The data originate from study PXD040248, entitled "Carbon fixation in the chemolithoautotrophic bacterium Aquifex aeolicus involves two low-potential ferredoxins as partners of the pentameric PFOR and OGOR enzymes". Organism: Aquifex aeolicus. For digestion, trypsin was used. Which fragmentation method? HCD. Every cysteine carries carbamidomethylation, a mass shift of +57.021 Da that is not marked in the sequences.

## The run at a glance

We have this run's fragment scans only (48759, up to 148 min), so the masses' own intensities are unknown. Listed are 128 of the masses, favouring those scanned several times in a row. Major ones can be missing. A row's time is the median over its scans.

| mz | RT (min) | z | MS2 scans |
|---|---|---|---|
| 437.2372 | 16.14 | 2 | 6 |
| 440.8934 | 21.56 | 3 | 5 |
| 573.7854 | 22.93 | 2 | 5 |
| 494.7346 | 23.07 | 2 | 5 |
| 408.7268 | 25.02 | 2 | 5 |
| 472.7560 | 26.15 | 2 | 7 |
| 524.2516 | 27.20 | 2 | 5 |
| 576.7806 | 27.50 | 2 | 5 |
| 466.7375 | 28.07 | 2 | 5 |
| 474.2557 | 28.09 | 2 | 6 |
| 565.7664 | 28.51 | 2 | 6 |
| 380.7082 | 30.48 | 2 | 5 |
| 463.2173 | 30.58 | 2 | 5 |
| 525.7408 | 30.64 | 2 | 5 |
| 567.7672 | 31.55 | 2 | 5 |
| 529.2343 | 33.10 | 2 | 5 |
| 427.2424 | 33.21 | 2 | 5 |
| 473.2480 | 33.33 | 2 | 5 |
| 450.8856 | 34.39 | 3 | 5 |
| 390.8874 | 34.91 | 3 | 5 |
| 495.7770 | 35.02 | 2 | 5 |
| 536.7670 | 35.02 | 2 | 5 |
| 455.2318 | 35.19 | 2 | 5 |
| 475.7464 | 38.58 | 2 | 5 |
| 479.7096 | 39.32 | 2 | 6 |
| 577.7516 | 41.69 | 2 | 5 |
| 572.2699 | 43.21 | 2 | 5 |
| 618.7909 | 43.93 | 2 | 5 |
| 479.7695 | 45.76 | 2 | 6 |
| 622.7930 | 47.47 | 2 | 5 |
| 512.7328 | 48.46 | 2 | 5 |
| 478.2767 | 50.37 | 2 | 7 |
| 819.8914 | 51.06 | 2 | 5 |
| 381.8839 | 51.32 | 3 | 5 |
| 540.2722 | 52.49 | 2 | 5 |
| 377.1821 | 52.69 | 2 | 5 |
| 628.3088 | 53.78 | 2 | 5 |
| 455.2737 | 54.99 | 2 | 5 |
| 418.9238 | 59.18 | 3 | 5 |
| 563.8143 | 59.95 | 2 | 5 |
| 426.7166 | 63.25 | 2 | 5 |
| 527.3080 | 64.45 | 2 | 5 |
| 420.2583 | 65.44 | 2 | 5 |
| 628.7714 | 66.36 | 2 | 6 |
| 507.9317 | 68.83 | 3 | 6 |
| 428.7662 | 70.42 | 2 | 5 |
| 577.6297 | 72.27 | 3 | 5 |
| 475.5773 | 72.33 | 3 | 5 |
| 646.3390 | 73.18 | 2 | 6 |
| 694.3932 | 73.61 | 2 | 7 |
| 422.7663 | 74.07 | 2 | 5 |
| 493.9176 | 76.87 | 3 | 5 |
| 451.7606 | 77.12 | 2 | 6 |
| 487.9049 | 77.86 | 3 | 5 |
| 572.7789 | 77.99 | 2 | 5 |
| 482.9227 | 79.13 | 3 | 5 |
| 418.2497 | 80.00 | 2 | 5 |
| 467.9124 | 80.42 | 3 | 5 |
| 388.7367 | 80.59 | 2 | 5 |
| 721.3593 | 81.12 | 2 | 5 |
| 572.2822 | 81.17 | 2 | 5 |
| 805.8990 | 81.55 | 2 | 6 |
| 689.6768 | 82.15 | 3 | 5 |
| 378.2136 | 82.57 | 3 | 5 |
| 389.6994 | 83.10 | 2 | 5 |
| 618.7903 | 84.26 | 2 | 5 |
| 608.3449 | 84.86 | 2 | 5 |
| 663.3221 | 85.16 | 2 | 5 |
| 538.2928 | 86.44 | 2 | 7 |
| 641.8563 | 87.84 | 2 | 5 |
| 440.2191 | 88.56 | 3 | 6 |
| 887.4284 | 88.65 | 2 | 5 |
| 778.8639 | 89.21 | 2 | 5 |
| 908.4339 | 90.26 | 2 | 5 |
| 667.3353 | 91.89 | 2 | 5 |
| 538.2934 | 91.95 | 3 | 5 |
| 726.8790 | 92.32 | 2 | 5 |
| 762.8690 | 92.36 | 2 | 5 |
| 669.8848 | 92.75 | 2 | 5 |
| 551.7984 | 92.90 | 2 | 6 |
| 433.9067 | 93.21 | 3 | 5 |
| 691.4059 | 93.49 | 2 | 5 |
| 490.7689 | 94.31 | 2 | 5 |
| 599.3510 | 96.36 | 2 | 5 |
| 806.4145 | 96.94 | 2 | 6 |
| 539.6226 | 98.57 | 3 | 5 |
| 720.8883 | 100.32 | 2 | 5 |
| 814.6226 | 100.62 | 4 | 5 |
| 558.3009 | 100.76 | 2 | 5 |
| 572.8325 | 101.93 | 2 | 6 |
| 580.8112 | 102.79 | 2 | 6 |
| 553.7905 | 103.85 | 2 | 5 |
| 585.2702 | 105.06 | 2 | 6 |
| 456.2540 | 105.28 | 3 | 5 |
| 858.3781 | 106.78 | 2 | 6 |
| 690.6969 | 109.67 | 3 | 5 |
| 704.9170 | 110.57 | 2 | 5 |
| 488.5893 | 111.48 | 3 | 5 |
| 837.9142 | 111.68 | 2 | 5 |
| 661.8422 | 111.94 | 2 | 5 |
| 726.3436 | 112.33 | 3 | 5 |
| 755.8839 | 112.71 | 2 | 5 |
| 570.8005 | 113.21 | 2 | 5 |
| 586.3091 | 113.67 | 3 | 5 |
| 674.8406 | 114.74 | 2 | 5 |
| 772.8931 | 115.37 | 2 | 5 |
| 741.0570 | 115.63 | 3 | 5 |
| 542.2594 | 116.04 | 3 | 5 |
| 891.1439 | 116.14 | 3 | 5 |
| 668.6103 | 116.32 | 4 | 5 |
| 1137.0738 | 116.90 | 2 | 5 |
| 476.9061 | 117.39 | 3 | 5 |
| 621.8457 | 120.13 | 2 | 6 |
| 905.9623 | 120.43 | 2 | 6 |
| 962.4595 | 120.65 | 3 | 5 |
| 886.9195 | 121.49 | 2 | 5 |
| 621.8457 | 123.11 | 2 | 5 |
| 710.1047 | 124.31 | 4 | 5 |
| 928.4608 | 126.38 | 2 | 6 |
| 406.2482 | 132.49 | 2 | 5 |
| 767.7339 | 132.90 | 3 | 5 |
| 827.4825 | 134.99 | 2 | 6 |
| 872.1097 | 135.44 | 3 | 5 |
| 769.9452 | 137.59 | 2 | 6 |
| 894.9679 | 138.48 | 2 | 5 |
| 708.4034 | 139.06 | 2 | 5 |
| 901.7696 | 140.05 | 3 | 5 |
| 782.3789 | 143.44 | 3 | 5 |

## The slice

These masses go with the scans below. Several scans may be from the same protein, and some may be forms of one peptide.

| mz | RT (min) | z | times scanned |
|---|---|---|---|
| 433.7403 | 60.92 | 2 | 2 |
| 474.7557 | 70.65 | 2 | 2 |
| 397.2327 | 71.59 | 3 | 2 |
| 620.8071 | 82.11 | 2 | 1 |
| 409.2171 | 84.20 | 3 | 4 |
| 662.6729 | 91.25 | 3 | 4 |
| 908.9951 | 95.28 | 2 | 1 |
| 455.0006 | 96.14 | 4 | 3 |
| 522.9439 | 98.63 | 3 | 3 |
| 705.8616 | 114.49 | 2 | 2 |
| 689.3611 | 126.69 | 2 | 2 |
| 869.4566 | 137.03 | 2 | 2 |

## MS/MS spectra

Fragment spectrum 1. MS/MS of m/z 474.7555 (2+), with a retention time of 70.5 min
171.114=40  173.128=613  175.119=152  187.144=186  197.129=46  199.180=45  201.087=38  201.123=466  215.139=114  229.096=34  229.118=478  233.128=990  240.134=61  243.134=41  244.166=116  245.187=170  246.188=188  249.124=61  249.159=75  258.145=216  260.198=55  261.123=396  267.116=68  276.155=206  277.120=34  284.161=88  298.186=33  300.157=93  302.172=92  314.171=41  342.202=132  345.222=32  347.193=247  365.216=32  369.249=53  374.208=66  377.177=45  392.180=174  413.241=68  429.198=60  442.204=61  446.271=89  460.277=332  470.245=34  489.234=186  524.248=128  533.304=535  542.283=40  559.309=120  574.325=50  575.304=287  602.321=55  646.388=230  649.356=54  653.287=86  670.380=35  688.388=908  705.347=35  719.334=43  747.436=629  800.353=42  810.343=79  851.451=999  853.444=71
Best hit: PYLDLAEK
Conf.: 99%
Also possible: n/a
Protein: D-3-phosphoglycerate dehydrogenase (serA, O67741)
Peak identities: 201.087 (internal AE), 201.123 (internal LD-CO), 229.118 (internal LD), 233.128 (a(2)), 258.145 (y(2)-H2O), 261.123 (b(2)), 276.155 (y(2)), 300.157 (internal DLA), 314.171 (internal LAE), 342.202 (internal LDL), 347.193 (y(3)), 374.208 (b(3)), 392.180 (internal YLD), 413.241 (internal LDLA), 429.198 (internal DLAE), 460.277 (y(4)), 489.234 (b(4)), 574.325 (a(5)), 575.304 (y(5)), 602.321 (b(5)), 670.380 (y(6)-H2O), 688.388 (y(6)), 851.451 (y(7))

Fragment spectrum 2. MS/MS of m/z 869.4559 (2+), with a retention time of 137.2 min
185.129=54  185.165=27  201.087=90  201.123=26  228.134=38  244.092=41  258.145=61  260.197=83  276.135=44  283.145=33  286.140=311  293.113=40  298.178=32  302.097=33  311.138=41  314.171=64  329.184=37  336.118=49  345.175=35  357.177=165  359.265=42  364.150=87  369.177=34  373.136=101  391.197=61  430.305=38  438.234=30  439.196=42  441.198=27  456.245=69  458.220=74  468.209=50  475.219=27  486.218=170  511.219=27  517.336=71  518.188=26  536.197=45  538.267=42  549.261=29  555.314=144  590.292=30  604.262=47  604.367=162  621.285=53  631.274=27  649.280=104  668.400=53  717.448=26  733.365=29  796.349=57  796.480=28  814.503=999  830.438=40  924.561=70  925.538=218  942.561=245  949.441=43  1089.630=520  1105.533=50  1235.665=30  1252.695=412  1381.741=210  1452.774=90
Best hit: GDIAEYFQPISSAVLK
Conf.: 99%
Also possible: n/a
Protein: D-3-phosphoglycerate dehydrogenase (serA, O67741)
Peak identities: 185.129 (internal IA), 201.087 (internal AE), 201.123 (internal IS), 258.145 (a(3)), 260.197 (y(2)), 276.135 (internal FQ), 283.145 (internal YF-CO), 286.140 (b(3)), 293.113 (internal EY), 298.178 (internal PIS), 311.138 (internal YF), 314.171 (internal IAE), 329.184 (a(4)), 345.175 (internal SSAV), 357.177 (b(4)), 359.265 (y(3)), 364.150 (internal AEY), 430.305 (y(4)), 439.196 (internal YFQ), 456.245 (internal PISSA), 468.209 (b(5)-H2O), 486.218 (b(5)), 511.219 (internal AEYF), 517.336 (y(5)), 555.314 (internal PISSAV), 604.367 (y(6)), 621.285 (a(6)), 631.274 (b(6)-H2O), 649.280 (b(6)), 717.448 (y(7)), 796.349 (b(7)), 814.503 (y(8)), 925.538 (y(9)-NH3), 942.561 (y(9)), 1089.630 (y(10)), 1235.665 (y(11)-NH3), 1252.695 (y(11)), 1381.741 (y(12)), 1452.774 (y(13))

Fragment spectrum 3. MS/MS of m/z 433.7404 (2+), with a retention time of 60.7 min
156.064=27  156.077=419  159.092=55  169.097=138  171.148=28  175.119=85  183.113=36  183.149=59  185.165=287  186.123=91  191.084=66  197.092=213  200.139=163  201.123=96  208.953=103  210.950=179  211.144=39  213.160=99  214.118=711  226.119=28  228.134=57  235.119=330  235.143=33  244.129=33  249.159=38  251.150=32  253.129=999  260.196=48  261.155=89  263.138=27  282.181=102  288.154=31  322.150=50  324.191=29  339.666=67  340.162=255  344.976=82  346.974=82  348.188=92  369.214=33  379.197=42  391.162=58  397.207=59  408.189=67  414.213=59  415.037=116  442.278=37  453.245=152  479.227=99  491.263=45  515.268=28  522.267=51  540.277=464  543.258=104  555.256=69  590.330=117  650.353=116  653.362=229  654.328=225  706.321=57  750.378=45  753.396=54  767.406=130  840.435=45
Best hit: VNISLSPH
Conf.: 99%
Also possible: n/a
Protein: D-3-phosphoglycerate dehydrogenase (serA, O67741)
Peak identities: 156.077 (y(1)), 183.113 (internal IS-H2O), 186.123 (a(2)), 197.092 (b(2)-NH3), 200.139 (internal NI-CO), 201.123 (internal IS), 214.118 (b(2)), 228.134 (internal NI), 235.119 (y(2)-H2O), 253.129 (y(2)), 288.154 (internal SLS), 322.150 (y(3)-H2O), 340.162 (y(3)), 397.207 (b(4)-NH3), 453.245 (y(4)), 522.267 (y(5)-H2O), 540.277 (y(5)), 653.362 (y(6)), 750.378 (y(7)-NH3), 767.406 (y(7))

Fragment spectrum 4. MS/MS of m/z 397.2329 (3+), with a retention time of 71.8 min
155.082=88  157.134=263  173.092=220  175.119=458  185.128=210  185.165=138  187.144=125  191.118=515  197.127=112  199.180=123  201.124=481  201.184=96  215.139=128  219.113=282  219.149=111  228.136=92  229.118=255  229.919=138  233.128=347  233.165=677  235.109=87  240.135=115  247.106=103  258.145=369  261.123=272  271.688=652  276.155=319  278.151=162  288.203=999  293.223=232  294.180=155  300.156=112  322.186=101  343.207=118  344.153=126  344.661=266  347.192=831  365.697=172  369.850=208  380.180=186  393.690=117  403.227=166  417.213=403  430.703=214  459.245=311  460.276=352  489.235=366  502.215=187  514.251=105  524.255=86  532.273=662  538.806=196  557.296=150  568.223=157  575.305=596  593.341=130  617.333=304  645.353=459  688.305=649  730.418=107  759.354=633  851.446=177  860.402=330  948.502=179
Relative to scan 1, this peptide measures about 241.18 Da heavier. Recurring here: that scan's y(2), y(3), y(4), y(5) and y(7). Shifted by that mass: that scan's b(4) to 730.418 (b(6) here).
Best hit: IKPYLDLAEK
Conf.: 99%
Also possible: n/a
Protein: D-3-phosphoglycerate dehydrogenase (serA, O67741)
Peak identities: 258.145 (y(2)-H2O), 276.155 (y(2)), 347.192 (y(3)), 460.276 (y(4)), 538.806 (y(9)++), 557.296 (y(5)-H2O), 575.305 (y(5)), 730.418 (b(6)), 851.446 (y(7)), 948.502 (y(8))

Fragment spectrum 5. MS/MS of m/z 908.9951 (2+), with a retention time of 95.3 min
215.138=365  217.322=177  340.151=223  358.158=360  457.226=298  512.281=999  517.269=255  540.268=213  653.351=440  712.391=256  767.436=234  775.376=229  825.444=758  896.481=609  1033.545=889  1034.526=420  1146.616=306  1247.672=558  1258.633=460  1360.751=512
Best hit: EIDVLTIHAPLTHETK
Conf.: 90%
Also possible: n/a
Protein: D-3-phosphoglycerate dehydrogenase (serA, O67741)
Peak identities: 215.138 (a(2)), 340.151 (b(3)-H2O), 358.158 (b(3)), 457.226 (b(4)), 517.269 (y(9)++), 653.351 (b(6)-H2O), 825.444 (y(7)), 896.481 (y(8)), 1033.545 (y(9)), 1146.616 (y(10)), 1247.672 (y(11)), 1360.751 (y(12))

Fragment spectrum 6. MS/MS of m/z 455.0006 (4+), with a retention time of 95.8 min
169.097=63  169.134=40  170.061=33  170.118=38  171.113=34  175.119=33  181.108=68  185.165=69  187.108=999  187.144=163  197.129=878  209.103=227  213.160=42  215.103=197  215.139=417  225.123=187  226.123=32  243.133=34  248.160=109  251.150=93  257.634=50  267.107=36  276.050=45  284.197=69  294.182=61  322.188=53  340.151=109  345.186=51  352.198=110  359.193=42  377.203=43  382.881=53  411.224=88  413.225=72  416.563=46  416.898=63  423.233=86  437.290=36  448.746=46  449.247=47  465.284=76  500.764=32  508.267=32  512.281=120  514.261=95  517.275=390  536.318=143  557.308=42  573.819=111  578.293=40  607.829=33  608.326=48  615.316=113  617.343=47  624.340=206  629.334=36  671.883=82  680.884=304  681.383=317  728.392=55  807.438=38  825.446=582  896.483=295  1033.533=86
The same neutral mass as scan 5, at another charge. Recurring here: that scan's y(7), y(8), y(9) and y(9)++.
Best hit: EIDVLTIHAPLTHETK
Conf.: 99%
Also possible: n/a
Protein: D-3-phosphoglycerate dehydrogenase (serA, O67741)
Peak identities: 169.097 (internal AP), 181.108 (internal HA-CO), 185.165 (internal VL-CO), 187.108 (internal DV-CO), 209.103 (internal HA), 213.160 (internal VL), 215.103 (internal DV), 215.139 (a(2)), 225.123 (b(2)-H2O), 243.133 (b(2)), 248.160 (y(2)), 251.150 (internal IH), 257.634 (y(4)++), 267.107 (internal HE), 322.188 (internal IHA), 340.151 (b(3)-H2O), 345.186 (y(9)+++), 352.198 (internal TIH), 359.193 (y(3)-H2O), 377.203 (y(3)), 382.881 (y(10)+++), 413.225 (y(7)++), 416.563 (y(11)+++), 416.898 (y(11)+++ isotope), 423.233 (internal TIHA), 448.746 (y(8)++), 449.247 (internal PLTH), 465.284 (internal LTIH), 508.267 (y(9)-H2O++), 514.261 (y(4)), 517.275 (y(9)++), 573.819 (y(10)++), 578.293 (internal PLTHE), 615.316 (y(5)), 624.340 (y(11)++), 671.883 (y(12)-H2O++), 680.884 (y(12)++), 681.383 (y(12)++ isotope), 728.392 (y(6)), 807.438 (y(7)-H2O), 825.446 (y(7)), 896.483 (y(8)), 1033.533 (y(9))

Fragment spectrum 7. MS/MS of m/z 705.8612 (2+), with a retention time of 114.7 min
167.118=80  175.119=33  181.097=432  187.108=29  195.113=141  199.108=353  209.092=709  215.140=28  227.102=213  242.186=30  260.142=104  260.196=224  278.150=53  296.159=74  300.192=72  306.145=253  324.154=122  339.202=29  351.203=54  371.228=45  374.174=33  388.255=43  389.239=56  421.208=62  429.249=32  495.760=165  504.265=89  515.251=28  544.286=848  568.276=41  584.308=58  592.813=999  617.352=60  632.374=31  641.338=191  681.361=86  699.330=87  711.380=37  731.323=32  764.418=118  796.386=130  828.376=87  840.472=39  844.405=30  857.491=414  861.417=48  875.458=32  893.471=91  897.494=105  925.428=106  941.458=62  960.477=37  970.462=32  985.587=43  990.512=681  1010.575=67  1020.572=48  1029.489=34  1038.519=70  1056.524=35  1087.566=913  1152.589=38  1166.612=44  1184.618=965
Best hit: EPPPPEFIDELK
Conf.: 99%
Also possible: n/a
Protein: D-3-phosphoglycerate dehydrogenase (serA, O67741)
Peak identities: 167.118 (internal PP-CO), 195.113 (internal PP), 199.108 (a(2)), 209.092 (b(2)-H2O), 227.102 (b(2)), 242.186 (y(2)-H2O), 260.196 (y(2)), 296.159 (a(3)), 306.145 (b(3)-H2O), 324.154 (b(3)), 371.228 (y(3)-H2O), 389.239 (y(3)), 421.208 (b(4)), 495.760 (y(8)++), 504.265 (y(4)), 544.286 (y(9)++), 568.276 (internal PPPEF), 584.308 (internal PPEFI), 592.813 (y(10)++), 617.352 (y(5)), 641.338 (y(11)++), 681.361 (internal PPPEFI), 699.330 (internal PPEFID), 731.323 (internal PEFIDE), 764.418 (y(6)), 875.458 (y(7)-H2O), 990.512 (y(8)), 1087.566 (y(9)), 1166.612 (y(10)-H2O), 1184.618 (y(10))

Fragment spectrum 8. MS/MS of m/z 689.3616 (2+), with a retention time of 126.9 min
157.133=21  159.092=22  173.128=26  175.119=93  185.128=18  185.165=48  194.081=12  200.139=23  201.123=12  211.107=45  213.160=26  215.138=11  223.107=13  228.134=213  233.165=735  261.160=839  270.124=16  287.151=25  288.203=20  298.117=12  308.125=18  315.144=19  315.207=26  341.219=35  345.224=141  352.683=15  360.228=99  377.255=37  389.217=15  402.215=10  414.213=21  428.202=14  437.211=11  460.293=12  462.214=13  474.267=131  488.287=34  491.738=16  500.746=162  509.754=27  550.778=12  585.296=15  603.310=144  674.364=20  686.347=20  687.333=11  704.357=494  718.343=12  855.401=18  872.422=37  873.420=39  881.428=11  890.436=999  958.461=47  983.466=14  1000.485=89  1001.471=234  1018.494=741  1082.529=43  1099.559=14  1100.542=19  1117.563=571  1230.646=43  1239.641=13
Best hit: FLVQWTEEGIR
Conf.: 99%
Also possible: n/a
Protein: D-3-phosphoglycerate dehydrogenase (serA, O67741)
Peak identities: 159.092 (imm(W)), 175.119 (y(1)), 185.165 (internal LV-CO), 200.139 (internal VQ-CO), 213.160 (internal LV), 228.134 (internal VQ), 233.165 (a(2)), 261.160 (b(2)), 287.151 (internal QW-CO), 288.203 (y(2)), 315.144 (internal QW), 341.219 (internal LVQ), 345.224 (y(3)), 352.683 (y(6)++), 360.228 (b(3)), 414.213 (internal VQW), 437.211 (y(7)-NH3++), 460.293 (a(4)), 474.267 (y(4)), 488.287 (b(4)), 500.746 (y(8)-H2O++), 509.754 (y(8)++), 550.778 (y(9)-NH3++), 585.296 (y(5)-H2O), 603.310 (y(5)), 674.364 (b(5)), 686.347 (y(6)-H2O), 687.333 (y(6)-NH3), 704.357 (y(6)), 872.422 (y(7)-H2O), 873.420 (y(7)-H2O isotope), 890.436 (y(7)), 1000.485 (y(8)-H2O), 1001.471 (y(8)-NH3), 1018.494 (y(8)), 1099.559 (y(9)-H2O), 1100.542 (y(9)-NH3), 1117.563 (y(9)), 1230.646 (y(10))

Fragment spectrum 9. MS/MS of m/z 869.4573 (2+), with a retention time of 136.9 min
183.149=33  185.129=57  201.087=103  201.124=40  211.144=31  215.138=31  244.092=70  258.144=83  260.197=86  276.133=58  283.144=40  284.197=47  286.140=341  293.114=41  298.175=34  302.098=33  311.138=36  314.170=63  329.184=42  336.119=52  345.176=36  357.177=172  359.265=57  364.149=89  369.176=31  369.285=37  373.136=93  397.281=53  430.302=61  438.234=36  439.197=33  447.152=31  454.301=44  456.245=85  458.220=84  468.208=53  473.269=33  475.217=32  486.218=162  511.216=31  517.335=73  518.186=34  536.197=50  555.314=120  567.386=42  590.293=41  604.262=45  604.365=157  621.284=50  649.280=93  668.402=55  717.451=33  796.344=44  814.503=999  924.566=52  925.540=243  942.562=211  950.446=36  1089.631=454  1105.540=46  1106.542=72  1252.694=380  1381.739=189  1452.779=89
The same precursor as scan 2 and at about the same time. The peaks in common include scan 2's y(6), y(7), y(8), y(9), y(10), y(11), y(12) and y(13).
Best hit: GDIAEYFQPISSAVLK
Conf.: 99%
Also possible: n/a
Protein: D-3-phosphoglycerate dehydrogenase (serA, O67741)
Peak identities: 183.149 (internal PI-CO), 185.129 (internal IA), 201.087 (internal AE), 201.124 (internal IS), 211.144 (internal PI), 258.144 (a(3)), 260.197 (y(2)), 276.133 (internal FQ), 283.144 (internal YF-CO), 284.197 (internal AVL), 286.140 (b(3)), 293.114 (internal EY), 298.175 (internal PIS), 311.138 (internal YF), 314.170 (internal IAE), 329.184 (a(4)), 345.176 (internal SSAV), 357.177 (b(4)), 359.265 (y(3)), 364.149 (internal AEY), 430.302 (y(4)), 439.197 (internal YFQ), 456.245 (internal PISSA), 468.208 (b(5)-H2O), 486.218 (b(5)), 511.216 (internal AEYF), 517.335 (y(5)), 555.314 (internal PISSAV), 604.365 (y(6)), 621.284 (a(6)), 649.280 (b(6)), 717.451 (y(7)), 796.344 (b(7)), 814.503 (y(8)), 925.540 (y(9)-NH3), 942.562 (y(9)), 1089.631 (y(10)), 1252.694 (y(11)), 1381.739 (y(12)), 1452.779 (y(13))

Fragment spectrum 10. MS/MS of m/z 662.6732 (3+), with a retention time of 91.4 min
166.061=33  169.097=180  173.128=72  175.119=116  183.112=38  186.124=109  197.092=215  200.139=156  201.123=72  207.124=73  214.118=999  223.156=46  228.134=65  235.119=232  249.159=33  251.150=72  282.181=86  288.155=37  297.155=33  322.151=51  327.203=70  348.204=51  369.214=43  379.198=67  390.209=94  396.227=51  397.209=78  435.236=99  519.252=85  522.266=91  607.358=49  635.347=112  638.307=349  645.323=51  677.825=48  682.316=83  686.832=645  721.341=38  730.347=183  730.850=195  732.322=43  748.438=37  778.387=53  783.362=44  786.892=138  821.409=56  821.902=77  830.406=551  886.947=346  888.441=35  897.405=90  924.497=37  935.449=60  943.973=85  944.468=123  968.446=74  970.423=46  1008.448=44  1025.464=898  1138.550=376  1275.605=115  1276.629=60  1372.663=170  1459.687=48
Relative to scan 3, the neutral mass is about 1119.53 Da heavier. Recurring here: that scan's b(2). Shifted by that mass: scan 3's y(1) to 1275.605 (y(11) here), y(2) to 1372.663 (y(12) here), y(3) to 1459.687 (y(13) here).
Best hit: VNISLSPHIGANTYESQR
Conf.: 99%
Also possible: n/a
Protein: D-3-phosphoglycerate dehydrogenase (serA, O67741)
Peak identities: 173.128 (internal IS-CO), 175.119 (y(1)), 183.112 (internal IS-H2O), 186.124 (a(2)), 197.092 (b(2)-NH3), 200.139 (internal NI-CO), 201.123 (internal IS), 207.124 (internal PH-CO), 214.118 (b(2)), 223.156 (internal HI-CO), 228.134 (internal NI), 235.119 (internal PH), 251.150 (internal HI), 288.155 (internal SLS), 322.151 (internal SPH), 327.203 (b(3)), 348.204 (internal PHI), 390.209 (y(3)), 396.227 (b(4)-H2O), 397.209 (b(4)-NH3), 435.236 (internal LSPH), 519.252 (y(4)), 638.307 (y(11)++), 677.825 (y(12)-H2O++), 682.316 (y(5)), 686.832 (y(12)++), 721.341 (y(13)-H2O++), 730.347 (y(13)++), 730.850 (y(13)++ isotope), 783.362 (y(6)), 786.892 (y(14)++), 821.409 (y(15)-H2O++), 821.902 (y(15)-NH3++), 830.406 (y(15)++), 886.947 (y(16)++), 897.405 (y(7)), 935.449 (y(17)-NH3++), 943.973 (y(17)++), 944.468 (y(17)++ isotope), 968.446 (y(8)), 1025.464 (y(9)), 1138.550 (y(10)), 1275.605 (y(11)), 1372.663 (y(12)), 1459.687 (y(13))

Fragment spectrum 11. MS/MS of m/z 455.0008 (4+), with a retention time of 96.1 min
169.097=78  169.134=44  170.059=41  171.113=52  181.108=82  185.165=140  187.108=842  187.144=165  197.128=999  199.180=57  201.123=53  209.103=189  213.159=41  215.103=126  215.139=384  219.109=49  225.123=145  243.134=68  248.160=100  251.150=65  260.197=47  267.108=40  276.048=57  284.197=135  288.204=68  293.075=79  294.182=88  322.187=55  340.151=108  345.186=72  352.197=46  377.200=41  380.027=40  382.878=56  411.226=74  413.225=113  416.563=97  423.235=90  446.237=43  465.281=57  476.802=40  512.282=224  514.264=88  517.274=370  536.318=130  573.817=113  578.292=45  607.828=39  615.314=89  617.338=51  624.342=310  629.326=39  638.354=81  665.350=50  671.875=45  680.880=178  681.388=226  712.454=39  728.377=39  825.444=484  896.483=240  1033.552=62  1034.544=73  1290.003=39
The same precursor as scan 6 and at about the same time. Recurring here: that scan's y(9), y(9)++, y(9)+++, y(10)++, y(10)+++, y(11)++, y(11)+++ and y(12)++.
Best hit: EIDVLTIHAPLTHETK
Conf.: 99%
Also possible: n/a
Protein: D-3-phosphoglycerate dehydrogenase (serA, O67741)
Peak identities: 215.139 (a(2)), 225.123 (b(2)-H2O), 243.134 (b(2)), 248.160 (y(2)), 322.187 (internal IHA), 340.151 (b(3)-H2O), 345.186 (y(9)+++), 352.197 (internal TIH), 377.200 (y(3)), 382.878 (y(10)+++), 413.225 (y(7)++), 416.563 (y(11)+++), 423.235 (internal TIHA), 465.281 (internal LTIH), 514.264 (y(4)), 517.274 (y(9)++), 573.817 (y(10)++), 578.292 (internal PLTHE), 615.314 (y(5)), 624.342 (y(11)++), 671.875 (y(12)-H2O++), 680.880 (y(12)++), 681.388 (y(12)++ isotope), 825.444 (y(7)), 896.483 (y(8)), 1033.552 (y(9))

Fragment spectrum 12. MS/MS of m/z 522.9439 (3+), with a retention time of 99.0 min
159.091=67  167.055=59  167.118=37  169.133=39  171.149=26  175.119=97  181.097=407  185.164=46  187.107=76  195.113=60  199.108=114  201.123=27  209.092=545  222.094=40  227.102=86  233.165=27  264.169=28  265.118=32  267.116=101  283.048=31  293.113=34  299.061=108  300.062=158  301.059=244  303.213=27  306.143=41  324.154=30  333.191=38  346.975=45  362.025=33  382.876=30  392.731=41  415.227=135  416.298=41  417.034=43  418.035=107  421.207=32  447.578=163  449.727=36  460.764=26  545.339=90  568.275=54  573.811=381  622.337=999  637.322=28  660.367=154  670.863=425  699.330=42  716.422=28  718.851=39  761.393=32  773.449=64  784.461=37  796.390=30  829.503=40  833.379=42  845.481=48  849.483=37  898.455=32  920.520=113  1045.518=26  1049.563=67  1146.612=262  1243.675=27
Compared with scan 7, this peptide measures about 156.10 Da heavier. The peaks in common include scan 7's b(2), b(3) and b(4). Shifted by that mass: scan 7's y(2) to 416.298 (y(3) here), y(3) to 545.339 (y(4) here), y(4) to 660.367 (y(5) here), y(5) to 773.449 (y(6) here), y(6) to 920.520 (y(7) here).
Best hit: EPPPPEFIDELKR
Conf.: 99%
Also possible: n/a
Protein: D-3-phosphoglycerate dehydrogenase (serA, O67741)
Peak identities: 167.118 (internal PP-CO), 175.119 (y(1)), 195.113 (internal PP), 199.108 (a(2)), 209.092 (b(2)-H2O), 227.102 (b(2)), 264.169 (y(4)-H2O++), 303.213 (y(2)), 306.143 (b(3)-H2O), 324.154 (b(3)), 415.227 (y(10)+++), 416.298 (y(3)), 421.207 (b(4)), 447.578 (y(11)+++), 460.764 (y(7)++), 545.339 (y(4)), 568.275 (internal PPPEF), 573.811 (y(9)++), 622.337 (y(10)++), 660.367 (y(5)), 670.863 (y(11)++), 699.330 (internal PPEFID), 773.449 (y(6)), 920.520 (y(7)), 1049.563 (y(8)), 1146.612 (y(9)), 1243.675 (y(10))

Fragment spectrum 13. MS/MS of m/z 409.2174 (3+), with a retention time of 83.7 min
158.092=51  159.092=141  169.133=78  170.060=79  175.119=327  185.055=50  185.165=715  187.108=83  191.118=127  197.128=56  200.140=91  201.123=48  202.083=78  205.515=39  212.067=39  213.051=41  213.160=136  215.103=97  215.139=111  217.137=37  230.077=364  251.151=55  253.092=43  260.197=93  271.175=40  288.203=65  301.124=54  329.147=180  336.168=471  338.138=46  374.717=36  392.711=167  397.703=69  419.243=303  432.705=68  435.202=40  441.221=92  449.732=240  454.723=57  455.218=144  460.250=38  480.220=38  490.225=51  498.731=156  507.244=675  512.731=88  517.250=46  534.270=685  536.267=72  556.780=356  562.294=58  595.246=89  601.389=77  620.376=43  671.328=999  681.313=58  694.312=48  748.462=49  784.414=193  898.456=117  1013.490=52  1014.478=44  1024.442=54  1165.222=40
Best hit: LVDNLHDMLR
Conf.: 99%
Also possible: n/a
Protein: D-3-phosphoglycerate dehydrogenase (serA, O67741)
Peak identities: 158.092 (y(1)-NH3), 175.119 (y(1)), 185.165 (a(2)), 187.108 (internal VD-CO), 202.083 (internal DN-CO), 213.160 (b(2)), 215.103 (internal VD), 230.077 (internal DN), 251.151 (internal LH), 253.092 (internal HD), 271.175 (y(2)-NH3), 288.203 (y(2)), 329.147 (internal VDN), 336.168 (y(5)++), 392.711 (y(6)++), 419.243 (y(3)), 441.221 (y(7)-NH3++), 449.732 (y(7)++), 480.220 (internal DNLH), 498.731 (y(8)-NH3++), 507.244 (y(8)++), 534.270 (y(4)), 556.780 (y(9)++), 671.328 (y(5)), 784.414 (y(6)), 898.456 (y(7)), 1013.490 (y(8))

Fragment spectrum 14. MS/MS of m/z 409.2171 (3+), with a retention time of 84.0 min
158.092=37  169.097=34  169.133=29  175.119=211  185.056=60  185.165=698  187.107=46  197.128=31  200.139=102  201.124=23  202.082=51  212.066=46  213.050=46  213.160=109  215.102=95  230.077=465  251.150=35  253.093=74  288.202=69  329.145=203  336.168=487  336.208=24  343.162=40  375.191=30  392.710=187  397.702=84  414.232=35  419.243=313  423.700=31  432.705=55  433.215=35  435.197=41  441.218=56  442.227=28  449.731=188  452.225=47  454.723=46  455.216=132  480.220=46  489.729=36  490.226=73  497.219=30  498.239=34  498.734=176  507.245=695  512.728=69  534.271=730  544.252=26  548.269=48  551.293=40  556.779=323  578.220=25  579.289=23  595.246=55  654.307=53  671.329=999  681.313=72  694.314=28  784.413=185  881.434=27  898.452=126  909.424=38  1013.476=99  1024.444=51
The same precursor as scan 13 and at about the same time. Shared peaks include that scan's y(5)++, y(6), y(6)++, y(7), y(7)++, y(8), y(8)++ and y(9)++.
Best hit: LVDNLHDMLR
Conf.: 99%
Also possible: n/a
Protein: D-3-phosphoglycerate dehydrogenase (serA, O67741)
Peak identities: 158.092 (y(1)-NH3), 175.119 (y(1)), 185.165 (a(2)), 187.107 (internal VD-CO), 202.082 (internal DN-CO), 213.160 (b(2)), 215.102 (internal VD), 230.077 (internal DN), 251.150 (internal LH), 253.093 (internal HD), 288.202 (y(2)), 329.145 (internal VDN), 336.168 (y(5)++), 343.162 (internal DNL), 392.710 (y(6)++), 414.232 (a(4)), 419.243 (y(3)), 441.218 (y(7)-NH3++), 442.227 (b(4)), 449.731 (y(7)++), 480.220 (internal DNLH), 497.219 (internal LHDM), 498.239 (y(8)-H2O++), 498.734 (y(8)-NH3++), 507.245 (y(8)++), 534.271 (y(4)), 548.269 (y(9)-NH3++), 556.779 (y(9)++), 654.307 (y(5)-NH3), 671.329 (y(5)), 784.413 (y(6)), 881.434 (y(7)-NH3), 898.452 (y(7)), 1013.476 (y(8))

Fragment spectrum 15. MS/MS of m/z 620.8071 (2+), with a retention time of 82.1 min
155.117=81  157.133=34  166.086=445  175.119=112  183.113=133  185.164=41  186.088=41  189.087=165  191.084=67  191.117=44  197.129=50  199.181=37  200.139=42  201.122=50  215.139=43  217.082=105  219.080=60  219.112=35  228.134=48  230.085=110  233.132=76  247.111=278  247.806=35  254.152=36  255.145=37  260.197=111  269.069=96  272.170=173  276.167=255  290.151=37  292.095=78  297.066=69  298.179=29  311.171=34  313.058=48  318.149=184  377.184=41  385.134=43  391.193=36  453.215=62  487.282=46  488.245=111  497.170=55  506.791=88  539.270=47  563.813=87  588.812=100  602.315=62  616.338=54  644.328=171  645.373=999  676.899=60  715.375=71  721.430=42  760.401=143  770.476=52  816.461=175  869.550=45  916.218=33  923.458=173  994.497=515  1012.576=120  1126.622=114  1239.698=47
Best hit: VM[+15.9949]AYDPYIPR
Conf.: 99%
Also possible: n/a
Protein: D-3-phosphoglycerate dehydrogenase (serA, O67741)
Peak identities: 175.119 (y(1)), 183.113 (b(2)-CH4SO), 247.111 (b(2)), 254.152 (b(3)-CH4SO), 255.145 (y(2)-NH3), 272.170 (y(2)), 290.151 (a(3)), 318.149 (b(3)), 497.170 (internal M[+15.9949]AYD), 645.373 (y(5)), 760.401 (y(6)), 923.458 (y(7)), 994.497 (y(8))
Probably co-isolated: SESGM[+15.9949]IINPVTVKPDTR/3 at m/z 620.66, with 217.082 (b(2)), 276.167 (y(2)), 391.193 (y(3)), 488.245 (y(4)), 616.338 (y(5)), 816.461 (y(7)), 1012.576 (y(9)), 1126.622 (y(10)), 1239.698 (y(11))

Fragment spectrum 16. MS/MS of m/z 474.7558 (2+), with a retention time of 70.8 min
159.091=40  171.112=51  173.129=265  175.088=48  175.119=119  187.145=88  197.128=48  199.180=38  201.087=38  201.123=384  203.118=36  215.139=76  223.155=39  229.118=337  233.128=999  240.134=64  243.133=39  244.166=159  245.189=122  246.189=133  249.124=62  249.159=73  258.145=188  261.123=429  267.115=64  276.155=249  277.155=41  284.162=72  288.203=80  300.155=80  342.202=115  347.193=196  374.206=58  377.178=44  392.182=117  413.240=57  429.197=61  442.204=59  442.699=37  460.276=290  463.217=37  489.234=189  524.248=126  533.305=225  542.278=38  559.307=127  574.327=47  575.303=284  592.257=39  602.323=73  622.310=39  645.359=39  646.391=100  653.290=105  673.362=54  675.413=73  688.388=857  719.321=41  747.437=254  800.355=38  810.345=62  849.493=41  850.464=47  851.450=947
Same precursor as scan 1 and at about the same time. Shared peaks include scan 1's b(4), b(5), y(2), y(3), y(4), y(5), y(6) and y(7).
Best hit: PYLDLAEK
Conf.: 99%
Also possible: n/a
Protein: D-3-phosphoglycerate dehydrogenase (serA, O67741)
Peak identities: 201.087 (internal AE), 201.123 (internal LD-CO), 229.118 (internal LD), 233.128 (a(2)), 249.159 (internal YL-CO), 258.145 (y(2)-H2O), 261.123 (b(2)), 276.155 (y(2)), 277.155 (internal YL), 300.155 (internal DLA), 342.202 (internal LDL), 347.193 (y(3)), 374.206 (b(3)), 392.182 (internal YLD), 413.240 (internal LDLA), 429.197 (internal DLAE), 460.276 (y(4)), 489.234 (b(4)), 574.327 (a(5)), 575.303 (y(5)), 602.323 (b(5)), 688.388 (y(6)), 851.450 (y(7))

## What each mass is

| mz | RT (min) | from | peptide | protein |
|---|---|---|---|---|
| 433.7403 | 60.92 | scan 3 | VNISLSPH | serA |
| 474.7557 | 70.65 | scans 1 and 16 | PYLDLAEK | serA |
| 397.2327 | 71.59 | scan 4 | IKPYLDLAEK | serA |
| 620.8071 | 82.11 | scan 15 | VM[+15.9949]AYDPYIPR | serA |
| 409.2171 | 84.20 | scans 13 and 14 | LVDNLHDMLR | serA |
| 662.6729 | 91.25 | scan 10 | VNISLSPHIGANTYESQR | serA |
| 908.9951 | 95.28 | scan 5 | EIDVLTIHAPLTHETK | serA |
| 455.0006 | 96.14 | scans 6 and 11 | EIDVLTIHAPLTHETK | serA |
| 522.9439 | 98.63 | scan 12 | EPPPPEFIDELKR | serA |
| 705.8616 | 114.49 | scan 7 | EPPPPEFIDELK | serA |
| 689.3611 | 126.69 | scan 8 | FLVQWTEEGIR | serA |
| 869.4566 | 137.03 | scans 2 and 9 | GDIAEYFQPISSAVLK | serA |

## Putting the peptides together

- Scans 1, 2, 3, 4, 5, 6, 7, 8, 9, 10, 11, 12, 13, 14, 15 and 16: 11 peptides of D-3-phosphoglycerate dehydrogenase (serA, O67741). These scans cover residues 167-176, 186-211, 262-274, 279-296, 332-341, 345-355 and 363-378 of its 533 residues.